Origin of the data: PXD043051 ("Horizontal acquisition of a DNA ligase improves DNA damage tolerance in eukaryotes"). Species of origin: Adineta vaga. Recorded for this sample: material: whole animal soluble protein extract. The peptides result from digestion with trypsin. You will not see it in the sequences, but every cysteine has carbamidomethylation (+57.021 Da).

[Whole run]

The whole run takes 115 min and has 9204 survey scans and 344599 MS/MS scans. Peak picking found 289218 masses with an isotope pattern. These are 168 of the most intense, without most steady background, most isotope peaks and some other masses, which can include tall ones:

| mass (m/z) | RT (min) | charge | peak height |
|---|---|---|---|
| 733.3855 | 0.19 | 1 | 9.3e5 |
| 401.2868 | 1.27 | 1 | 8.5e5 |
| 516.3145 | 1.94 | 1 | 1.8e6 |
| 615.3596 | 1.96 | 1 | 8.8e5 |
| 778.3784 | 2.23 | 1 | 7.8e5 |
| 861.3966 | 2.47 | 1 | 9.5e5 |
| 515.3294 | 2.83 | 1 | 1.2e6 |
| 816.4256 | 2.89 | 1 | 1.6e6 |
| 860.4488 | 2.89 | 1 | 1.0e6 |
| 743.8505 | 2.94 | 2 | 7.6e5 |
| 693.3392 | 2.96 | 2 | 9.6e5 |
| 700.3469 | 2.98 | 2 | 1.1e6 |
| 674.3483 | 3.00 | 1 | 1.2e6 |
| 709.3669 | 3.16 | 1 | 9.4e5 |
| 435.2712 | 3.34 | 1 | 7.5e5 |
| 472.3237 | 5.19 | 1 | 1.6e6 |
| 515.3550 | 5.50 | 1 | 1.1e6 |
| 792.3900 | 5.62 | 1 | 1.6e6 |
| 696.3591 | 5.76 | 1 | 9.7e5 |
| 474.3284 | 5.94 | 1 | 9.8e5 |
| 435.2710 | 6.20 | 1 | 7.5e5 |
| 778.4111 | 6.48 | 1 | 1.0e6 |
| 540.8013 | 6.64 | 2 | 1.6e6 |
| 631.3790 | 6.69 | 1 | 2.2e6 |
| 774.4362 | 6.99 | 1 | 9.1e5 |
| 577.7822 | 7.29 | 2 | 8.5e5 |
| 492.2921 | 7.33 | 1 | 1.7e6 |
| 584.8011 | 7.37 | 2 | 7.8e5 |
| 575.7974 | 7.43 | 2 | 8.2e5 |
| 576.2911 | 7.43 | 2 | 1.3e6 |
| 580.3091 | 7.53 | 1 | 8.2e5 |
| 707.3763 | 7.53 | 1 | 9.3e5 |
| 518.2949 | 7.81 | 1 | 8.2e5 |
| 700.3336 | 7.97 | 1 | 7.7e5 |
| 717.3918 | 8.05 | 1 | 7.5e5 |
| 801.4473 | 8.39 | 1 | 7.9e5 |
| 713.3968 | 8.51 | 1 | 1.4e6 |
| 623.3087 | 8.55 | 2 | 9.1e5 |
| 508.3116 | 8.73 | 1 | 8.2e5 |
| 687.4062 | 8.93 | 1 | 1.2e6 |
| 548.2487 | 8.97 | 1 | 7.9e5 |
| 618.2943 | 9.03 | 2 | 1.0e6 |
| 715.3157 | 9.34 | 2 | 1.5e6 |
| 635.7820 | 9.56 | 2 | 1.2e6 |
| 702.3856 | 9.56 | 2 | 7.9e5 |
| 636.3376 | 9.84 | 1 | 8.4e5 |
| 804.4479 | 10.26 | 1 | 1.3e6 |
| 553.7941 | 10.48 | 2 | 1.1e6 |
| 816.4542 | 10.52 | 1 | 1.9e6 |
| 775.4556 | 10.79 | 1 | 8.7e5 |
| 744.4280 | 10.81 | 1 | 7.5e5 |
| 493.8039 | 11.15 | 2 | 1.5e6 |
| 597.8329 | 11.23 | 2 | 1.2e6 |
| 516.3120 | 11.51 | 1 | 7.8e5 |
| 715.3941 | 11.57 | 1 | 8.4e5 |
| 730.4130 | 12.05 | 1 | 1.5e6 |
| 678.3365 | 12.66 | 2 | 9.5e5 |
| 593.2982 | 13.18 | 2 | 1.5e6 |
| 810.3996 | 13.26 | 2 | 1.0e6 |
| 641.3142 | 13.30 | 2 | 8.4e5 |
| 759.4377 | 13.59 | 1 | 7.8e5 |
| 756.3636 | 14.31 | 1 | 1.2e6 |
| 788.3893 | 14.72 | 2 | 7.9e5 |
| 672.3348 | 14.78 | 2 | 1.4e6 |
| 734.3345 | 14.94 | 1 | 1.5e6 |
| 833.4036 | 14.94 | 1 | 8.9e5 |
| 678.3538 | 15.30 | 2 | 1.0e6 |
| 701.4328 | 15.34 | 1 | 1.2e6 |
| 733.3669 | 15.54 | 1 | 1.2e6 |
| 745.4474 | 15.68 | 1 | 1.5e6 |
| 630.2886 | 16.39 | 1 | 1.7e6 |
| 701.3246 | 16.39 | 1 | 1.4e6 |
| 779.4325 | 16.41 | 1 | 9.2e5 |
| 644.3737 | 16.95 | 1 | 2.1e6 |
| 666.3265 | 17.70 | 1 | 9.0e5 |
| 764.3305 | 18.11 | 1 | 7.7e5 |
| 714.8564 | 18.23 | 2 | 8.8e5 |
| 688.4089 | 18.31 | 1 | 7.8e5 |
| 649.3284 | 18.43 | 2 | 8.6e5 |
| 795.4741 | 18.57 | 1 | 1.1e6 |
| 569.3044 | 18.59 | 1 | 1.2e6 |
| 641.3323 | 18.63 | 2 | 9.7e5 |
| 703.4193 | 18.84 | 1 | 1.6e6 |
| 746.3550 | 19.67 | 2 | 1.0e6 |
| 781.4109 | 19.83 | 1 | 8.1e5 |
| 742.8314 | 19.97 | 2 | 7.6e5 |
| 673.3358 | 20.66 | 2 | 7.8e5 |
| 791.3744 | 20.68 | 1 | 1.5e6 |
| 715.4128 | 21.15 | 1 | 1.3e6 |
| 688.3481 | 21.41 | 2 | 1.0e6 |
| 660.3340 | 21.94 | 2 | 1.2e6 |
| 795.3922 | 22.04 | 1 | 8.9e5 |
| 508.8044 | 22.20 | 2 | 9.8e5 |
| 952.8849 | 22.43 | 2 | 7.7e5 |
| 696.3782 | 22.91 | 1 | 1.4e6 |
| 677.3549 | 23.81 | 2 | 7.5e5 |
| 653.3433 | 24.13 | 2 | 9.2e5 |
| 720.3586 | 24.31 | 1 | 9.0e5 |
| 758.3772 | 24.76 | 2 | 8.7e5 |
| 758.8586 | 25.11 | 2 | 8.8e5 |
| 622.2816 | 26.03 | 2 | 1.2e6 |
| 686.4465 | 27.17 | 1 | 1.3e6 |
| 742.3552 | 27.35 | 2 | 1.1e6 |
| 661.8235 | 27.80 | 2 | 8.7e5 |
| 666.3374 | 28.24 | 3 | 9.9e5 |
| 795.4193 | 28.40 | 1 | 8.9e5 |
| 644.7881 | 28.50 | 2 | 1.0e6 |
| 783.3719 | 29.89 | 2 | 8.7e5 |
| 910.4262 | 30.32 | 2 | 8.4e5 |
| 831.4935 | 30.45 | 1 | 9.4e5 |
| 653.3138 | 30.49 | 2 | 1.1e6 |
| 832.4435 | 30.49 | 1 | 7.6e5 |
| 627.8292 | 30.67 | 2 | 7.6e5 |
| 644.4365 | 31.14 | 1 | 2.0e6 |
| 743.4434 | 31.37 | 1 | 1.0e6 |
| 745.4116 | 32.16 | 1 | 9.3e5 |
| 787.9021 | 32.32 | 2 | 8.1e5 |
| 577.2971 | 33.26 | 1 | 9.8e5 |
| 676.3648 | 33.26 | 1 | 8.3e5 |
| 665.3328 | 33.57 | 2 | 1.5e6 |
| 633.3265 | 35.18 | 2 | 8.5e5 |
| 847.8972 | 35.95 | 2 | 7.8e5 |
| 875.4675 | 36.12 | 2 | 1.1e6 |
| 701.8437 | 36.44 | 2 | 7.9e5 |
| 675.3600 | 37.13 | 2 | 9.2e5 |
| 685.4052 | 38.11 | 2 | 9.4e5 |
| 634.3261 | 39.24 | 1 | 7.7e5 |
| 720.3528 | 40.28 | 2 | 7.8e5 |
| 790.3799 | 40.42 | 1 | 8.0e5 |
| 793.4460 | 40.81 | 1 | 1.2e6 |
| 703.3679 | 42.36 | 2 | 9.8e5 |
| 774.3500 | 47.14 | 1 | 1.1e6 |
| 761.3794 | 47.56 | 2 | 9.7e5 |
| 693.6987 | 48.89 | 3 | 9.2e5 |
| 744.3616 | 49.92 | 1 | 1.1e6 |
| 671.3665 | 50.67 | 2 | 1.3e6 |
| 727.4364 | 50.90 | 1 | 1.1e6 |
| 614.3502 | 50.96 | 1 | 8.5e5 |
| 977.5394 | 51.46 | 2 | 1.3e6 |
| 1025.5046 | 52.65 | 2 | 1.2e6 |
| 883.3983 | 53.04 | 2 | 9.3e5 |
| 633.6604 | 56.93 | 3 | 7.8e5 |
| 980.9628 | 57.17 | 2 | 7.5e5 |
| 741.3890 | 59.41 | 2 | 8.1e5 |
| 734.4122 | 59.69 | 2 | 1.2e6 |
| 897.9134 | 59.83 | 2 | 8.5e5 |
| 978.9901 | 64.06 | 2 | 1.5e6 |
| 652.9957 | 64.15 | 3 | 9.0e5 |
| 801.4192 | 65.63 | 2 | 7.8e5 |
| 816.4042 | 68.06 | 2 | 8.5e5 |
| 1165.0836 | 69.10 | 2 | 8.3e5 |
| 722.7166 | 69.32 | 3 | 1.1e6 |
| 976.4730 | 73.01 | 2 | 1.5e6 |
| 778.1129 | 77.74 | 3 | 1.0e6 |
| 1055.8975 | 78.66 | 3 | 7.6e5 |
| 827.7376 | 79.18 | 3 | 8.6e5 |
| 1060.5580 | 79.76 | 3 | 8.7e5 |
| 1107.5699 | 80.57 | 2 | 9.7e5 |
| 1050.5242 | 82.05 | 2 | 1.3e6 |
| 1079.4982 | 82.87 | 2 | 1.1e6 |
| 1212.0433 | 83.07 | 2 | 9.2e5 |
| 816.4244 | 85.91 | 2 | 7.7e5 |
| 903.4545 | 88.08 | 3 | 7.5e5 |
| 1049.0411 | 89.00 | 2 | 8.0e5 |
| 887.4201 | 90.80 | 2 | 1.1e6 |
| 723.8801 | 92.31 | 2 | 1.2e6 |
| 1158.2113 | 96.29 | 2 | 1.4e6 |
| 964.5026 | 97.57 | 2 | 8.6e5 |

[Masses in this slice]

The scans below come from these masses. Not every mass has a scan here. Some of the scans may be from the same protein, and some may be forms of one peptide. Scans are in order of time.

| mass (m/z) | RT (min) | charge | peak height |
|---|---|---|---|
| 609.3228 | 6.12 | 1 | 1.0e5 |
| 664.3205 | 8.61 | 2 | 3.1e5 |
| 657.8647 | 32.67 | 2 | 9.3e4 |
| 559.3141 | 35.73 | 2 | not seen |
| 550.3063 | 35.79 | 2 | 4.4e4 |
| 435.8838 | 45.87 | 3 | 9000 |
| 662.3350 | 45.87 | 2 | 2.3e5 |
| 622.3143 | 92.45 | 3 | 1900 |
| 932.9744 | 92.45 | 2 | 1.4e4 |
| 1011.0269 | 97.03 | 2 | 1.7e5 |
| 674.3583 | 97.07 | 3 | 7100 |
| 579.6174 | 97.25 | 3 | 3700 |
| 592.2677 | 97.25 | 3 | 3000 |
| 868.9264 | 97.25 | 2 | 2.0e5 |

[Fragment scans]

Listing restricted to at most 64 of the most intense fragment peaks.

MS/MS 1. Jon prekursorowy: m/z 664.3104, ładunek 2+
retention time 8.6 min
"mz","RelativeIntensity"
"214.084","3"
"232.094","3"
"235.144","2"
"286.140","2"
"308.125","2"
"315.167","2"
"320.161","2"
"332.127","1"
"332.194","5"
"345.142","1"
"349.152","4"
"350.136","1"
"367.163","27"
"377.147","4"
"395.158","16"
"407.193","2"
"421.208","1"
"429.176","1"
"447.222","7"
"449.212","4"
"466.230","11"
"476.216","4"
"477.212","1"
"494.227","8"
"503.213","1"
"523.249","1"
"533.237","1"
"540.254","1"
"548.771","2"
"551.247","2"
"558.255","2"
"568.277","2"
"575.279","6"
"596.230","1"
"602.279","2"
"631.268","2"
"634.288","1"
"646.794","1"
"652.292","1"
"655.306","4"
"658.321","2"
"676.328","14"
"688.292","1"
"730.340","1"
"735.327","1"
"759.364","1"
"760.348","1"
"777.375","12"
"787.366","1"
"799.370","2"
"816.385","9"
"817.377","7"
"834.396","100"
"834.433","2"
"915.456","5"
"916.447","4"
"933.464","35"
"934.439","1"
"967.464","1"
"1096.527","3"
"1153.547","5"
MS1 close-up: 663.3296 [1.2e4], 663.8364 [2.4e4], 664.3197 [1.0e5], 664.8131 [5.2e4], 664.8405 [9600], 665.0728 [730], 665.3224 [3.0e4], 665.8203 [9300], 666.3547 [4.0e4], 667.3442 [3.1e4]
Ranking:
- SSGYVGTTQDQGK: 99%
Assignments: 214.08 -> b3-H2O, 232.09 -> b3, 308.13 -> int. SGY, 315.17 -> y3-NH3, 320.16 -> int. GYV, 332.19 -> y3, 345.14 -> int. TQD, 367.16 -> a4, 377.15 -> b4-H2O, 395.16 -> b4, 407.19 -> int. SGYV, 421.21 -> int. YVGT, 429.18 -> int. QDQG, 447.22 -> y4, 466.23 -> a5, 476.22 -> b5-H2O, 494.23 -> b5, 523.25 -> a6, 533.24 -> b6-H2O, 540.25 -> y10-NH3^2, 548.77 -> y10^2, 551.25 -> b6, 558.26 -> y5-NH3, 568.28 -> y11-H2O^2, 575.28 -> y5, 634.29 -> b7-H2O, 652.29 -> b7, 655.31 -> precursor-H2O^2, 658.32 -> y6-H2O, 676.33 -> y6, 735.33 -> b8-H2O, 759.36 -> y7-H2O, 760.35 -> y7-NH3, 777.38 -> y7, 816.39 -> y8-H2O, 817.38 -> y8-NH3, 834.40 -> y8, 915.46 -> y9-H2O, 916.45 -> y9-NH3, 933.46 -> y9, 1096.53 -> y10, 1153.55 -> y11

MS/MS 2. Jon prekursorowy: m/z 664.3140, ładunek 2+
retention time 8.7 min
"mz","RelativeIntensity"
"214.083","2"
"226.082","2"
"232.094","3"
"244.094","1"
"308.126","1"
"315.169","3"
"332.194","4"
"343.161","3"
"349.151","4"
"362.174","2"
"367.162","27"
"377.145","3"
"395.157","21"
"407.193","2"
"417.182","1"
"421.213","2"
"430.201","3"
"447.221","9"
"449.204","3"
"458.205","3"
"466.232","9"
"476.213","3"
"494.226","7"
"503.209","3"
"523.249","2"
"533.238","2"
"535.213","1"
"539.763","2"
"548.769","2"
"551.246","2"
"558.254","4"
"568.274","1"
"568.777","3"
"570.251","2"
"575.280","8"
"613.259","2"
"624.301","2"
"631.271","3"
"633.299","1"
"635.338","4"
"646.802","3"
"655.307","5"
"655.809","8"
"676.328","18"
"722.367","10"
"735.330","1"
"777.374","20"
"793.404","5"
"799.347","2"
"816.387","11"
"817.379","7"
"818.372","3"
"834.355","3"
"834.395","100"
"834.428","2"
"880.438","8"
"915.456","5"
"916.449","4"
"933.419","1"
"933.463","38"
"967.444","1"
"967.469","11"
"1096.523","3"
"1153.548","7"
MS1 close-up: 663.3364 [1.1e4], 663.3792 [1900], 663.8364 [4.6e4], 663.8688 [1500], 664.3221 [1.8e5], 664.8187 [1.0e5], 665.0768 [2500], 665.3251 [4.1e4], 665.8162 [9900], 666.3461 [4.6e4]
The same precursor as scan 1 and at about the same time. Shared peaks include that scan's y5, y6, y7, y8, y9, y10, y10^2 and y11.
Ranking:
- SSGYVGTTQDQGK: 99%
Assignments: 214.08 -> b3-H2O, 232.09 -> b3, 244.09 -> int. QD, 308.13 -> int. SGY, 315.17 -> y3-NH3, 332.19 -> y3, 367.16 -> a4, 377.15 -> b4-H2O, 395.16 -> b4, 407.19 -> int. SGYV, 430.20 -> y4-NH3, 447.22 -> y4, 466.23 -> a5, 476.21 -> b5-H2O, 494.23 -> b5, 523.25 -> a6, 533.24 -> b6-H2O, 539.76 -> y10-H2O^2, 548.77 -> y10^2, 551.25 -> b6, 558.25 -> y5-NH3, 568.27 -> y11-H2O^2, 575.28 -> y5, 655.31 -> precursor-H2O^2, 655.81 -> precursor-H2O^2 13C, 676.33 -> y6, 735.33 -> b8-H2O, 777.37 -> y7, 816.39 -> y8-H2O, 817.38 -> y8-NH3, 834.40 -> y8, 915.46 -> y9-H2O, 916.45 -> y9-NH3, 933.46 -> y9, 1096.52 -> y10, 1153.55 -> y11

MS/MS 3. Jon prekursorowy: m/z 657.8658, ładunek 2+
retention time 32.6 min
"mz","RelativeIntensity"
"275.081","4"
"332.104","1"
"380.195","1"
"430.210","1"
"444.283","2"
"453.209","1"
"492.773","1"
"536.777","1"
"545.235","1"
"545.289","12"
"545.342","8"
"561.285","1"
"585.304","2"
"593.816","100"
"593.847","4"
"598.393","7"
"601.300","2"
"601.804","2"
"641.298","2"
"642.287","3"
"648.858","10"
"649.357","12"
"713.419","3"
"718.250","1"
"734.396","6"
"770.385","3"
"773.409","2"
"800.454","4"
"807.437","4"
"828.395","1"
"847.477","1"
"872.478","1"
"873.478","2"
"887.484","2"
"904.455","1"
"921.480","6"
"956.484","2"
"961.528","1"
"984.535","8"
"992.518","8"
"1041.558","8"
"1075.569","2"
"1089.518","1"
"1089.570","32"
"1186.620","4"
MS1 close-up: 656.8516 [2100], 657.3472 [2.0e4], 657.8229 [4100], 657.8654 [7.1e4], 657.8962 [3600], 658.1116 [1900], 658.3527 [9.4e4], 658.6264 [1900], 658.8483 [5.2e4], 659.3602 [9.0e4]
Ranking:
- KPPANFDSIVAR: 99%
Assignments: 380.20 -> int. PPAN, 430.21 -> int. PANF, 536.78 -> y10-NH3^2, 545.24 -> int. PANFD, 545.29 -> y10^2, 545.34 -> y5, 585.30 -> y11-NH3^2, 593.82 -> y11^2, 642.29 -> int. PPANFD, 648.86 -> precursor-H2O^2, 649.36 -> precursor-H2O^2 13C, 770.39 -> b7, 807.44 -> y7, 904.46 -> y8-NH3, 921.48 -> y8, 992.52 -> y9, 1089.57 -> y10, 1186.62 -> y11

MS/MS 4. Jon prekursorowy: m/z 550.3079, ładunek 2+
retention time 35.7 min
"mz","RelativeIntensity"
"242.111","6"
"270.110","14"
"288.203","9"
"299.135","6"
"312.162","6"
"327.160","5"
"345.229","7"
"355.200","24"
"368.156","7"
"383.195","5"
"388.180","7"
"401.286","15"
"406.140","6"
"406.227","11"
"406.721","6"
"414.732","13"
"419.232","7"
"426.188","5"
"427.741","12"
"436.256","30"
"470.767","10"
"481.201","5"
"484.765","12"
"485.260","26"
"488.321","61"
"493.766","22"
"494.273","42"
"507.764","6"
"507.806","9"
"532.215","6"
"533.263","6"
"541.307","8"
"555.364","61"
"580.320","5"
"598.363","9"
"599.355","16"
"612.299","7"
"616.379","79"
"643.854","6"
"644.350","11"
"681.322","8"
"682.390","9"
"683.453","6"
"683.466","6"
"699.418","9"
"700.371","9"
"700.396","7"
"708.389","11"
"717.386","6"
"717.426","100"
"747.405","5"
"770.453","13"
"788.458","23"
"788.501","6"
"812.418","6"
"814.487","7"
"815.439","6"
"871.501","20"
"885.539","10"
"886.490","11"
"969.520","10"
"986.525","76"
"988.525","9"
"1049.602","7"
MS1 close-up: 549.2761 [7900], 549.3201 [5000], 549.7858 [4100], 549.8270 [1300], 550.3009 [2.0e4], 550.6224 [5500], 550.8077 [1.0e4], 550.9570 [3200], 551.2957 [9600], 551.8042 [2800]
Ranking:
- LDT(-18.01)ATQSLIR: 45%
- LDT(-18.01)ATQSLLR: 45%
Assignments, assuming the first: 270.11 -> int. DT(-18.01)A, 288.20 -> y2, 355.20 -> a4, 383.20 -> b4, 388.18 -> int. ATQS, 401.29 -> y3, 427.74 -> y8-NH3^2, 436.26 -> y8^2, 484.77 -> y9-H2O^2, 485.26 -> y9-NH3^2, 488.32 -> y4, 493.77 -> y9^2, 541.31 -> precursor-H2O^2, 598.36 -> y5-H2O, 599.36 -> y5-NH3, 612.30 -> b6, 616.38 -> y5, 681.32 -> b7-H2O, 699.42 -> y6-H2O, 700.40 -> y6-NH3, 717.43 -> y6, 770.45 -> y7-H2O, 788.46 -> y7, 812.42 -> b8, 871.50 -> y8, 986.53 -> y9

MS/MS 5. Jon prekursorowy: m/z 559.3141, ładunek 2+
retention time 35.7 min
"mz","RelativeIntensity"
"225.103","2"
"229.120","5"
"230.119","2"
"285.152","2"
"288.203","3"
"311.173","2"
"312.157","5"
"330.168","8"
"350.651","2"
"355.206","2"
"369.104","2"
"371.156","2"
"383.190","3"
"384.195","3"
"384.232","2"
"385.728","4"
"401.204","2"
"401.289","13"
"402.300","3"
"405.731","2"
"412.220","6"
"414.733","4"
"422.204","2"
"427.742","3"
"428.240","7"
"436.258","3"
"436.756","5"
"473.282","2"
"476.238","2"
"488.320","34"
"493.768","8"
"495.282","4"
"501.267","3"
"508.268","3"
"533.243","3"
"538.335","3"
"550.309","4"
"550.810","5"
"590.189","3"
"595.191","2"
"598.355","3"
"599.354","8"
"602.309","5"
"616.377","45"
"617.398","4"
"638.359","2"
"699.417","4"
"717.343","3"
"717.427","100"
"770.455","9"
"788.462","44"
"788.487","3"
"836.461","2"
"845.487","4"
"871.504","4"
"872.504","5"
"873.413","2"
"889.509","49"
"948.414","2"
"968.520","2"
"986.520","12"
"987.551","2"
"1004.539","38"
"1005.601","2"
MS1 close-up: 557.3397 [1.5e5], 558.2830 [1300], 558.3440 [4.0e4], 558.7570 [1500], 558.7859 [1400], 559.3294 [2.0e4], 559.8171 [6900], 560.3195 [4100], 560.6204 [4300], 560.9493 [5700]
Ranking:
- LDTATQSLIR: 65%
- LDTATQSLLR: 35%
Assignments, assuming the first: 229.12 -> b2, 288.20 -> y2, 312.16 -> b3-H2O, 330.17 -> b3, 383.19 -> b4-H2O, 385.73 -> y7-H2O^2, 401.20 -> b4, 401.29 -> y3, 436.26 -> y8-H2O^2, 488.32 -> y4, 493.77 -> y9-H2O^2, 550.31 -> precursor-H2O^2, 550.81 -> precursor-NH3^2, 599.35 -> y5-NH3, 616.38 -> y5, 699.42 -> y6-H2O, 717.34 -> b7, 717.43 -> y6, 770.46 -> y7-H2O, 788.46 -> y7, 871.50 -> y8-H2O, 889.51 -> y8, 986.52 -> y9-H2O, 1004.54 -> y9

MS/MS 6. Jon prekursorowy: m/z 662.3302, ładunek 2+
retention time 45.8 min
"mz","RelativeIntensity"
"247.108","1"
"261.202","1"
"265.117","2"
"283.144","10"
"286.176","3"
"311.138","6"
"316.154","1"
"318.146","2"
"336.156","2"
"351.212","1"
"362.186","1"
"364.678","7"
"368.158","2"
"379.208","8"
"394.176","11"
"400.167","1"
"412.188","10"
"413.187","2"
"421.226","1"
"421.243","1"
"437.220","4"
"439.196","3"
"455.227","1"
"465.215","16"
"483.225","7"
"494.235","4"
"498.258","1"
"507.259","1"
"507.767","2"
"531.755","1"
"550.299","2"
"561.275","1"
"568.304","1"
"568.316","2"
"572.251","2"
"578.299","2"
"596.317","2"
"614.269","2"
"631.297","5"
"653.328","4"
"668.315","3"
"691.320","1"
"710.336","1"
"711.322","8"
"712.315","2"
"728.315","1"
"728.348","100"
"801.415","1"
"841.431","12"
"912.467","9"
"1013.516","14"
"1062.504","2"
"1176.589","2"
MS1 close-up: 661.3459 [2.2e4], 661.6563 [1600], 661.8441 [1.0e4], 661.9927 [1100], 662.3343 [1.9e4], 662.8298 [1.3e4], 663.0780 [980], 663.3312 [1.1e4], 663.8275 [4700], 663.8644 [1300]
Ranking:
- FYTAIPHDFGR: 99%
Assignments: 247.11 -> int. YT-H2O, 265.12 -> int. YT, 283.14 -> a2, 286.18 -> int. TAI, 311.14 -> b2, 316.15 -> y5^2, 318.15 -> int. YTA-H2O, 336.16 -> int. YTA, 362.19 -> y3-NH3, 364.68 -> y6^2, 379.21 -> y3, 394.18 -> b3-H2O, 412.19 -> b3, 421.23 -> y7^2, 455.23 -> a4, 465.22 -> b4-H2O, 483.23 -> b4, 494.24 -> y4, 498.26 -> y9-H2O^2, 507.26 -> y9^2, 568.32 -> a5, 578.30 -> b5-H2O, 596.32 -> b5, 614.27 -> y5-NH3, 631.30 -> y5, 653.33 -> precursor-H2O^2, 710.34 -> y6-H2O, 711.32 -> y6-NH3, 728.35 -> y6, 841.43 -> y7, 912.47 -> y8, 1013.52 -> y9, 1176.59 -> y10

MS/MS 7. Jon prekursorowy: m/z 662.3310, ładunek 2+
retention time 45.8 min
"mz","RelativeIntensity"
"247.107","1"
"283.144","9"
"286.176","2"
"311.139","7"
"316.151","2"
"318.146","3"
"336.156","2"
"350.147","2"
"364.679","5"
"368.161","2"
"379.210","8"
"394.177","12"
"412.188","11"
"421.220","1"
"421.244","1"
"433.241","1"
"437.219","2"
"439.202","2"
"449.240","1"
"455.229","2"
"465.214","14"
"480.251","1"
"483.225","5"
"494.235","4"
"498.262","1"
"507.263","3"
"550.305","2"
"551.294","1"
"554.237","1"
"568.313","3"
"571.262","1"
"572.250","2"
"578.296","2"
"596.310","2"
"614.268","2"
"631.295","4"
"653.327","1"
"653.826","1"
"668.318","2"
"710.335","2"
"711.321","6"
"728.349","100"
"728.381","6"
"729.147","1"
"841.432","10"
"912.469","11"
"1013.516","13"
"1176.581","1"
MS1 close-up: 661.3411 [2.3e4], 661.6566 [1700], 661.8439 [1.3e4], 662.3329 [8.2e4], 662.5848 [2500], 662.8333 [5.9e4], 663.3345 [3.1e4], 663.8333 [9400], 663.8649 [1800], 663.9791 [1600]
Same precursor as scan 6 and at about the same time. Recurring here: scan 6's y6, y6^2, y7, y7^2, y8, y9, y9^2 and y10.
Ranking:
- FYTAIPHDFGR: 99%
Assignments: 283.14 -> a2, 286.18 -> int. TAI, 311.14 -> b2, 316.15 -> y5^2, 318.15 -> int. YTA-H2O, 336.16 -> int. YTA, 350.15 -> int. PHD, 364.68 -> y6^2, 379.21 -> y3, 394.18 -> b3-H2O, 412.19 -> b3, 421.22 -> y7^2, 449.24 -> int. YTAI, 455.23 -> a4, 465.21 -> b4-H2O, 483.23 -> b4, 494.24 -> y4, 498.26 -> y9-H2O^2, 507.26 -> y9^2, 554.24 -> int. PHDFG, 568.31 -> a5, 578.30 -> b5-H2O, 596.31 -> b5, 614.27 -> y5-NH3, 631.30 -> y5, 653.33 -> precursor-H2O^2, 653.83 -> precursor-H2O^2 13C, 710.34 -> y6-H2O, 711.32 -> y6-NH3, 728.35 -> y6, 841.43 -> y7, 912.47 -> y8, 1013.52 -> y9, 1176.58 -> y10

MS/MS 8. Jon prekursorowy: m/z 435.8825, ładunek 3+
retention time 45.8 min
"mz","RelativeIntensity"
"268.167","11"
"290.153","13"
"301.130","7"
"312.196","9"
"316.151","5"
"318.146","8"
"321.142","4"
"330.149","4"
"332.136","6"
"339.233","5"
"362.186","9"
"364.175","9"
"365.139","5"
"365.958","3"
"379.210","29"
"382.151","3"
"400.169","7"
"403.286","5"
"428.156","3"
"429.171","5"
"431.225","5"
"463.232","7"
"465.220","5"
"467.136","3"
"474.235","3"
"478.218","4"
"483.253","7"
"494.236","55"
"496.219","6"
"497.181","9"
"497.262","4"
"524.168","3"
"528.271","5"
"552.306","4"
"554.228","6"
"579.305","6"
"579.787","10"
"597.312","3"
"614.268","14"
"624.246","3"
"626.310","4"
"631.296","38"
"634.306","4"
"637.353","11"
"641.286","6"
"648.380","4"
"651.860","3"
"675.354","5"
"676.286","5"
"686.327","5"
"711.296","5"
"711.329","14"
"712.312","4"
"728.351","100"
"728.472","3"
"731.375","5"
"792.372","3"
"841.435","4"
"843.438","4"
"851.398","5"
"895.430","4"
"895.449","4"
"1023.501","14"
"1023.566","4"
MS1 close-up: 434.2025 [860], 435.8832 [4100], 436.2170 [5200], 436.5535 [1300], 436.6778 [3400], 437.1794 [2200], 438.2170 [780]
Compared with scan 6, the neutral mass is about 18.02 Da lighter. Shared peaks include that scan's y3, y4, y5, y5^2, y6 and y7.
Ranking:
- FYT(-18.01)AIPHDFGR: 85%
Assignments: 268.17 -> int. T(-18.01)AI, 316.15 -> y5^2, 318.15 -> int. YT(-18.01)A, 362.19 -> y3-NH3, 379.21 -> y3, 463.23 -> int. IPHD, 465.22 -> b4, 494.24 -> y4, 579.79 -> y10^2, 614.27 -> y5-NH3, 631.30 -> y5, 675.35 -> b6, 711.33 -> y6-NH3, 728.35 -> y6, 841.44 -> y7, 895.45 -> y8-NH3

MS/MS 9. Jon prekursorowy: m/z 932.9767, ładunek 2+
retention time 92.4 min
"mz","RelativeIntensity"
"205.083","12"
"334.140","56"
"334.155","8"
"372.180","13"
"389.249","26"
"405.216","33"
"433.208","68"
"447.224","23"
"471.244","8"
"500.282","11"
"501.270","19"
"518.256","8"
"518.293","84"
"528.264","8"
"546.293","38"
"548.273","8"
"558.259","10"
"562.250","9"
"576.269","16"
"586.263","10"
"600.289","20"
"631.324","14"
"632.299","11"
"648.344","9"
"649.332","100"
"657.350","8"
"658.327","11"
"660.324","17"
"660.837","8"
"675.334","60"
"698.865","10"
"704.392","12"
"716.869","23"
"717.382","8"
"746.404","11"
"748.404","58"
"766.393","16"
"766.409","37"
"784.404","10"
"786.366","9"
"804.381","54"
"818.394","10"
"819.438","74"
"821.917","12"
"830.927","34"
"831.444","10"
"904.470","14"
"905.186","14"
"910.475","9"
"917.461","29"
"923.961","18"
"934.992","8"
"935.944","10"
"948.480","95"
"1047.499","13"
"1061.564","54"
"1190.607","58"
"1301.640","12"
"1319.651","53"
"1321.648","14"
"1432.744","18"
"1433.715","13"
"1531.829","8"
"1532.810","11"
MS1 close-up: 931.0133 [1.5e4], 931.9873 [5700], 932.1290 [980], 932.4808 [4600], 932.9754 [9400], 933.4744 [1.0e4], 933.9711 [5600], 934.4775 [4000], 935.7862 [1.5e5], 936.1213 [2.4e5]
Ranking:
- GFEVLEELEAVMENKK: 99%
Assignments: 334.14 -> b3, 389.25 -> y3, 405.22 -> a4, 433.21 -> b4, 471.24 -> int. EVLE, 500.28 -> y4-H2O, 501.27 -> y4-NH3, 518.29 -> y4, 546.29 -> b5, 631.32 -> y5-H2O, 632.30 -> y5-NH3, 649.33 -> y5, 660.32 -> y11^2, 675.33 -> b6, 716.87 -> y12^2, 748.40 -> y6, 766.41 -> y13^2, 786.37 -> b7-H2O, 804.38 -> b7, 819.44 -> y7, 821.92 -> y14-H2O^2, 830.93 -> y14^2, 904.47 -> y15^2, 917.46 -> b8, 923.96 -> precursor-H2O^2, 948.48 -> y8, 1061.56 -> y9, 1190.61 -> y10, 1301.64 -> y11-H2O, 1319.65 -> y11, 1432.74 -> y12

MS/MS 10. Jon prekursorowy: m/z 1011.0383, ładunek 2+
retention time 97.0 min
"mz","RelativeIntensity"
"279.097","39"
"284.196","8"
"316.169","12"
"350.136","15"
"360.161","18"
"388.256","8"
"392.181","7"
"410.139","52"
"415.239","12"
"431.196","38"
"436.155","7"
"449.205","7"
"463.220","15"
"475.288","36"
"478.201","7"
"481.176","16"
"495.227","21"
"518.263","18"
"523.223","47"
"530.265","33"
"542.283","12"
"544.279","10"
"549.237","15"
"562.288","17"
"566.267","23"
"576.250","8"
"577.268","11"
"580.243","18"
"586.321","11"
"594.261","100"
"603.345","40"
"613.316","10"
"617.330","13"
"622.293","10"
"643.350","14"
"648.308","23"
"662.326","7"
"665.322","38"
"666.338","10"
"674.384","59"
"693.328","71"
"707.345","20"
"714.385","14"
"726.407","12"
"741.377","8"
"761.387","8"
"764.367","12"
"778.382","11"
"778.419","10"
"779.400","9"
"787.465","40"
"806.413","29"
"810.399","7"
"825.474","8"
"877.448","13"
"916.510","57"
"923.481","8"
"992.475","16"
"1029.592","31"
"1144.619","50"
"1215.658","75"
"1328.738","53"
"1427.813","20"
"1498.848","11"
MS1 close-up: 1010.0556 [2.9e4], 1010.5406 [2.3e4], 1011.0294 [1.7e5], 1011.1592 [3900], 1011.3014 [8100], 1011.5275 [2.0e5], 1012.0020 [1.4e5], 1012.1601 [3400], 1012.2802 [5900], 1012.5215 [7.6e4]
Ranking:
- YDMLAVLADIELAQSIQK: 99%
Assignments: 279.10 -> b2, 284.20 -> int. LAV, 316.17 -> int. MLA, 360.16 -> int. DML, 388.26 -> y3, 410.14 -> b3, 415.24 -> int. MLAV, 431.20 -> int. DMLA, 475.29 -> y4, 495.23 -> a4, 523.22 -> b4, 566.27 -> a5, 576.25 -> b5-H2O, 586.32 -> y5-NH3, 594.26 -> b5, 603.35 -> y5, 674.38 -> y6, 693.33 -> b6, 778.42 -> a7, 787.47 -> y7, 806.41 -> b7, 877.45 -> b8, 916.51 -> y8, 992.48 -> b9, 1029.59 -> y9, 1144.62 -> y10, 1215.66 -> y11, 1328.74 -> y12, 1427.81 -> y13, 1498.85 -> y14

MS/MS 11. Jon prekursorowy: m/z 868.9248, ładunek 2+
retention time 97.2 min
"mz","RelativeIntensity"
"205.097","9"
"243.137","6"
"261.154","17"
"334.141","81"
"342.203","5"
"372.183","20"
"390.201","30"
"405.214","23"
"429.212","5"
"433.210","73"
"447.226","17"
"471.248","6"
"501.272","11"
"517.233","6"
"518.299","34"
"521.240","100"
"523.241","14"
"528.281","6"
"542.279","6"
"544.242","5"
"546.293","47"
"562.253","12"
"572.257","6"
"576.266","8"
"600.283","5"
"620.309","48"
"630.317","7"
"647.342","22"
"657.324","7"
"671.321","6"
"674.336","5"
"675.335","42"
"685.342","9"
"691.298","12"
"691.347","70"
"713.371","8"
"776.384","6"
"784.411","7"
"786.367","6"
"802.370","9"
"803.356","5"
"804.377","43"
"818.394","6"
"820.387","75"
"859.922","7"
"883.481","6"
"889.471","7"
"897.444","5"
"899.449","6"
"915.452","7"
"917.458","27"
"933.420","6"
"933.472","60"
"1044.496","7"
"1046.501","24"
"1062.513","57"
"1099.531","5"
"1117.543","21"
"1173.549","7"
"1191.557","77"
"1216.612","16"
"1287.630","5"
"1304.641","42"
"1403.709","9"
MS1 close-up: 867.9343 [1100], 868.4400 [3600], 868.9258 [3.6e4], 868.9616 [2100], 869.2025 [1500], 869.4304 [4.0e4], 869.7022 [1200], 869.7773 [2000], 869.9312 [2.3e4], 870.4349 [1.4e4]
Relative to scan 9, this peptide measures about 128.10 Da lighter. Recurring here: that scan's b3, b4, b5, b6, b7 and b8. Shifted by that mass: that scan's y5 to 521.24 (y4 here), y6 to 620.31 (y5 here), y7 to 691.35 (y6 here), y8 to 820.39 (y7 here), y9 to 933.47 (y8 here).
Ranking:
- GFEVLEELEAVMENK: 99%
Assignments: 205.10 -> b2, 261.15 -> y2, 334.14 -> b3, 342.20 -> int. EVL, 390.20 -> y3, 405.21 -> a4, 433.21 -> b4, 471.25 -> int. EVLE, 518.30 -> a5, 521.24 -> y4, 528.28 -> b5-H2O, 546.29 -> b5, 620.31 -> y5, 647.34 -> a6, 657.32 -> b6-H2O, 675.34 -> b6, 691.35 -> y6, 776.38 -> a7, 786.37 -> b7-H2O, 802.37 -> y7-H2O, 803.36 -> y7-NH3, 804.38 -> b7, 820.39 -> y7, 859.92 -> precursor-H2O^2, 889.47 -> a8, 899.45 -> b8-H2O, 915.45 -> y8-H2O, 917.46 -> b8, 933.47 -> y8, 1044.50 -> y9-H2O, 1046.50 -> b9, 1062.51 -> y9, 1099.53 -> b10-H2O, 1117.54 -> b10, 1173.55 -> y10-H2O, 1191.56 -> y10, 1216.61 -> b11, 1304.64 -> y11, 1403.71 -> y12

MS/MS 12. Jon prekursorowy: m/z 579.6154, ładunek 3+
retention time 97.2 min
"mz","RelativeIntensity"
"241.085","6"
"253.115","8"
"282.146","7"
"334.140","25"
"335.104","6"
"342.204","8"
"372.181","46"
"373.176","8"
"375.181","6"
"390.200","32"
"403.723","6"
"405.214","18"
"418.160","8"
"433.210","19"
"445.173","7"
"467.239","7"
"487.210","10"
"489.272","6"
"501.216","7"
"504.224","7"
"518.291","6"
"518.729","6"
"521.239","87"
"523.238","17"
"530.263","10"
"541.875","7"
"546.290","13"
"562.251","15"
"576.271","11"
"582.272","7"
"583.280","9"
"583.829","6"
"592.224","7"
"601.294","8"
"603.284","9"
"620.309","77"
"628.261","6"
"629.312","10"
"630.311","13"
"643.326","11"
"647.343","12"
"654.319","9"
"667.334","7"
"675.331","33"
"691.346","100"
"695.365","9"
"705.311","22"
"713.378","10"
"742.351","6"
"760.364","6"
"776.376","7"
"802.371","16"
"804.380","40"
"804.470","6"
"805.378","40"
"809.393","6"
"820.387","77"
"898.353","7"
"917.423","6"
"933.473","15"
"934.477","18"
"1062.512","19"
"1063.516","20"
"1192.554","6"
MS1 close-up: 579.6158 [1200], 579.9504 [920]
Same neutral mass as scan 11, in a different charge state and at about the same time. The peaks in common include that scan's b7, y3, y4, y5, y6, y7, y8 and y9.
Ranking:
- GFEVLEELEAVMENK: 99%
Assignments: 334.14 -> b3, 342.20 -> int. EVL, 373.18 -> y3-NH3, 390.20 -> y3, 405.21 -> a4, 433.21 -> b4, 467.24 -> y8^2, 489.27 -> int. FEVL, 521.24 -> y4, 546.29 -> b5, 603.28 -> y5-NH3, 620.31 -> y5, 647.34 -> a6, 675.33 -> b6, 691.35 -> y6, 802.37 -> y7-H2O, 804.38 -> b7, 805.38 -> b7 13C, 820.39 -> y7, 933.47 -> y8, 1062.51 -> y9, 1063.52 -> y9 13C

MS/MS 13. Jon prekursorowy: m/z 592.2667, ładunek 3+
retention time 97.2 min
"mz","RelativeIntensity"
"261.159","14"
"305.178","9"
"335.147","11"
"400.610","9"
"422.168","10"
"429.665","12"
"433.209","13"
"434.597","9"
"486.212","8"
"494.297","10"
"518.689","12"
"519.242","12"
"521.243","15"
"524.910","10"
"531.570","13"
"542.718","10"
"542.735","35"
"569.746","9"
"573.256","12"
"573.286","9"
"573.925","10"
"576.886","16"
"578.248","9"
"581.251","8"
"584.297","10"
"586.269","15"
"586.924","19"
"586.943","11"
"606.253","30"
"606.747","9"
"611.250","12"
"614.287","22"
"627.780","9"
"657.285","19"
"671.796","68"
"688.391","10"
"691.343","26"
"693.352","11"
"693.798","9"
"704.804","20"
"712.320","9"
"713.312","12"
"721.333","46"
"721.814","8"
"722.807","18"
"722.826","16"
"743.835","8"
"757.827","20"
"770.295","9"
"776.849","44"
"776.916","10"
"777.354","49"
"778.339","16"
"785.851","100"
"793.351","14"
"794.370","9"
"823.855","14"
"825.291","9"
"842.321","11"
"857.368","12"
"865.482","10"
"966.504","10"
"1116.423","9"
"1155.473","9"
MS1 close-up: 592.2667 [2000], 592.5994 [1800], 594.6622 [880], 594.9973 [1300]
Relative to scan 11, the neutral mass is about 37.94 Da heavier. Recurring here: scan 11's b4, y2, y4 and y6. Shifted by that mass: scan 11's b7 to 842.32, b10 to 1155.47.
Ranking:
- GFEVLEELEAVMENK with a calcium ion in place of two protons (+37.947 Da) (unlocalised): 90%
Assignments: 261.16 -> y2, 433.21 -> b4, 521.24 -> y4, 573.26 -> y14^3, 586.27 -> precursor-H2O^3, 606.25 -> y10-H2O^2, 606.75 -> y10-NH3^2, 671.80 -> y11^2, 691.34 -> y6, 712.32 -> y12-H2O^2, 721.33 -> y12^2, 776.85 -> y13-H2O^2, 777.35 -> y13-NH3^2, 785.85 -> y13^2, 842.32 -> b7, 1155.47 -> b10

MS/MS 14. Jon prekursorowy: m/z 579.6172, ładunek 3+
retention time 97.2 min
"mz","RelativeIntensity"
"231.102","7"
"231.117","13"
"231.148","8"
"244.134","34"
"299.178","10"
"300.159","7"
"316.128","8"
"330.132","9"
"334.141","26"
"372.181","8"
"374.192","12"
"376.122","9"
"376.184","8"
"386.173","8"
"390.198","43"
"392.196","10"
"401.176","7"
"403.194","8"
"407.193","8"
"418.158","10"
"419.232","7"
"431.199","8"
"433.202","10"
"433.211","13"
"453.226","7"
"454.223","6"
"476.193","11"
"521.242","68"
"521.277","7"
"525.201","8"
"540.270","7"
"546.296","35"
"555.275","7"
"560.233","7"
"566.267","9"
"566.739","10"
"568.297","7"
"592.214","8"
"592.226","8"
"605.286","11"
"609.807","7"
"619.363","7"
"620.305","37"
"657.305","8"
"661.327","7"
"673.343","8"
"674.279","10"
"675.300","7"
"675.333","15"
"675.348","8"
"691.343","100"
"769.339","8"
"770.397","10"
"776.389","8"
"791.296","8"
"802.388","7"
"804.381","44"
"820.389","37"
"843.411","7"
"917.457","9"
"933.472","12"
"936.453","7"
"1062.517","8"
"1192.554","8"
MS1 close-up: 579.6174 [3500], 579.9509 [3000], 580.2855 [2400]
The same neutral mass as scan 11, at another charge and at about the same time. Recurring here: scan 11's b8, y3, y4, y5, y6, y7, y8 and y9.
Ranking:
- GFEVLEELEAVMENK: 99%
Assignments: 231.12 -> int. VM, 244.13 -> y2-NH3, 316.13 -> b3-H2O, 334.14 -> b3, 372.18 -> y3-H2O, 390.20 -> y3, 431.20 -> int. EAVM, 433.21 -> b4, 521.24 -> y4, 546.30 -> b5, 620.31 -> y5, 673.34 -> y6-H2O, 675.33 -> b6, 691.34 -> y6, 776.39 -> a7, 802.39 -> y7-H2O, 804.38 -> b7, 820.39 -> y7, 917.46 -> b8, 933.47 -> y8, 1062.52 -> y9

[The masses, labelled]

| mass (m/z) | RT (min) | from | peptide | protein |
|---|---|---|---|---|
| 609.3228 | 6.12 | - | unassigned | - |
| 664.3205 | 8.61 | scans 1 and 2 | SSGYVGTTQDQGK | a variant or close relative of Poly [ADP-ribose] polymerase (A0A814EN69) |
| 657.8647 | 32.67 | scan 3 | KPPANFDSIVAR | a variant or close relative of Poly [ADP-ribose] polymerase (A0A814EN69) |
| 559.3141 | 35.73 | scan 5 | LDTATQSLIR (I or L uncertain) | Poly [ADP-ribose] polymerase (A0A814EN69) |
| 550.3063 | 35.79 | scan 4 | LDT(-18.01)ATQSLIR (I or L uncertain) | Poly [ADP-ribose] polymerase (A0A814EN69) |
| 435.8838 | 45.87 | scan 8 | FYT(-18.01)AIPHDFGR | Poly [ADP-ribose] polymerase (A0A814EN69) |
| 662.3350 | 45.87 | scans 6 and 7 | FYTAIPHDFGR | Poly [ADP-ribose] polymerase (A0A814EN69) |
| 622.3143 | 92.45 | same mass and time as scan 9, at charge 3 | GFEVLEELEAVMENKK | Poly [ADP-ribose] polymerase (A0A814EN69) |
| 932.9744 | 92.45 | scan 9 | GFEVLEELEAVMENKK | Poly [ADP-ribose] polymerase (A0A814EN69) |
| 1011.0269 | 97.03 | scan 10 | YDMLAVLADIELAQSIQK | Poly [ADP-ribose] polymerase (A0A814EN69) |
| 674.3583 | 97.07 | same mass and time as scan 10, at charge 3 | YDMLAVLADIELAQSIQK | Poly [ADP-ribose] polymerase (A0A814EN69) |
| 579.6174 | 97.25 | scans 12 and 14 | GFEVLEELEAVMENK | Poly [ADP-ribose] polymerase (A0A814EN69) |
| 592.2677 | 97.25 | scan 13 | GFEVLEELEAVMENK with a calcium ion in place of two protons (+37.947 Da) (unlocalised) | Poly [ADP-ribose] polymerase (A0A814EN69) |
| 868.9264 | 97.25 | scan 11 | GFEVLEELEAVMENK | Poly [ADP-ribose] polymerase (A0A814EN69) |

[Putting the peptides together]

- Scans 1, 2, 3, 4, 5, 6, 7, 8, 9, 10, 11, 12, 13 and 14: 7 peptides of Poly [ADP-ribose] polymerase (EDS130_LOCUS13543, A0A814EN69, Adineta ricciae) or of its close relatives.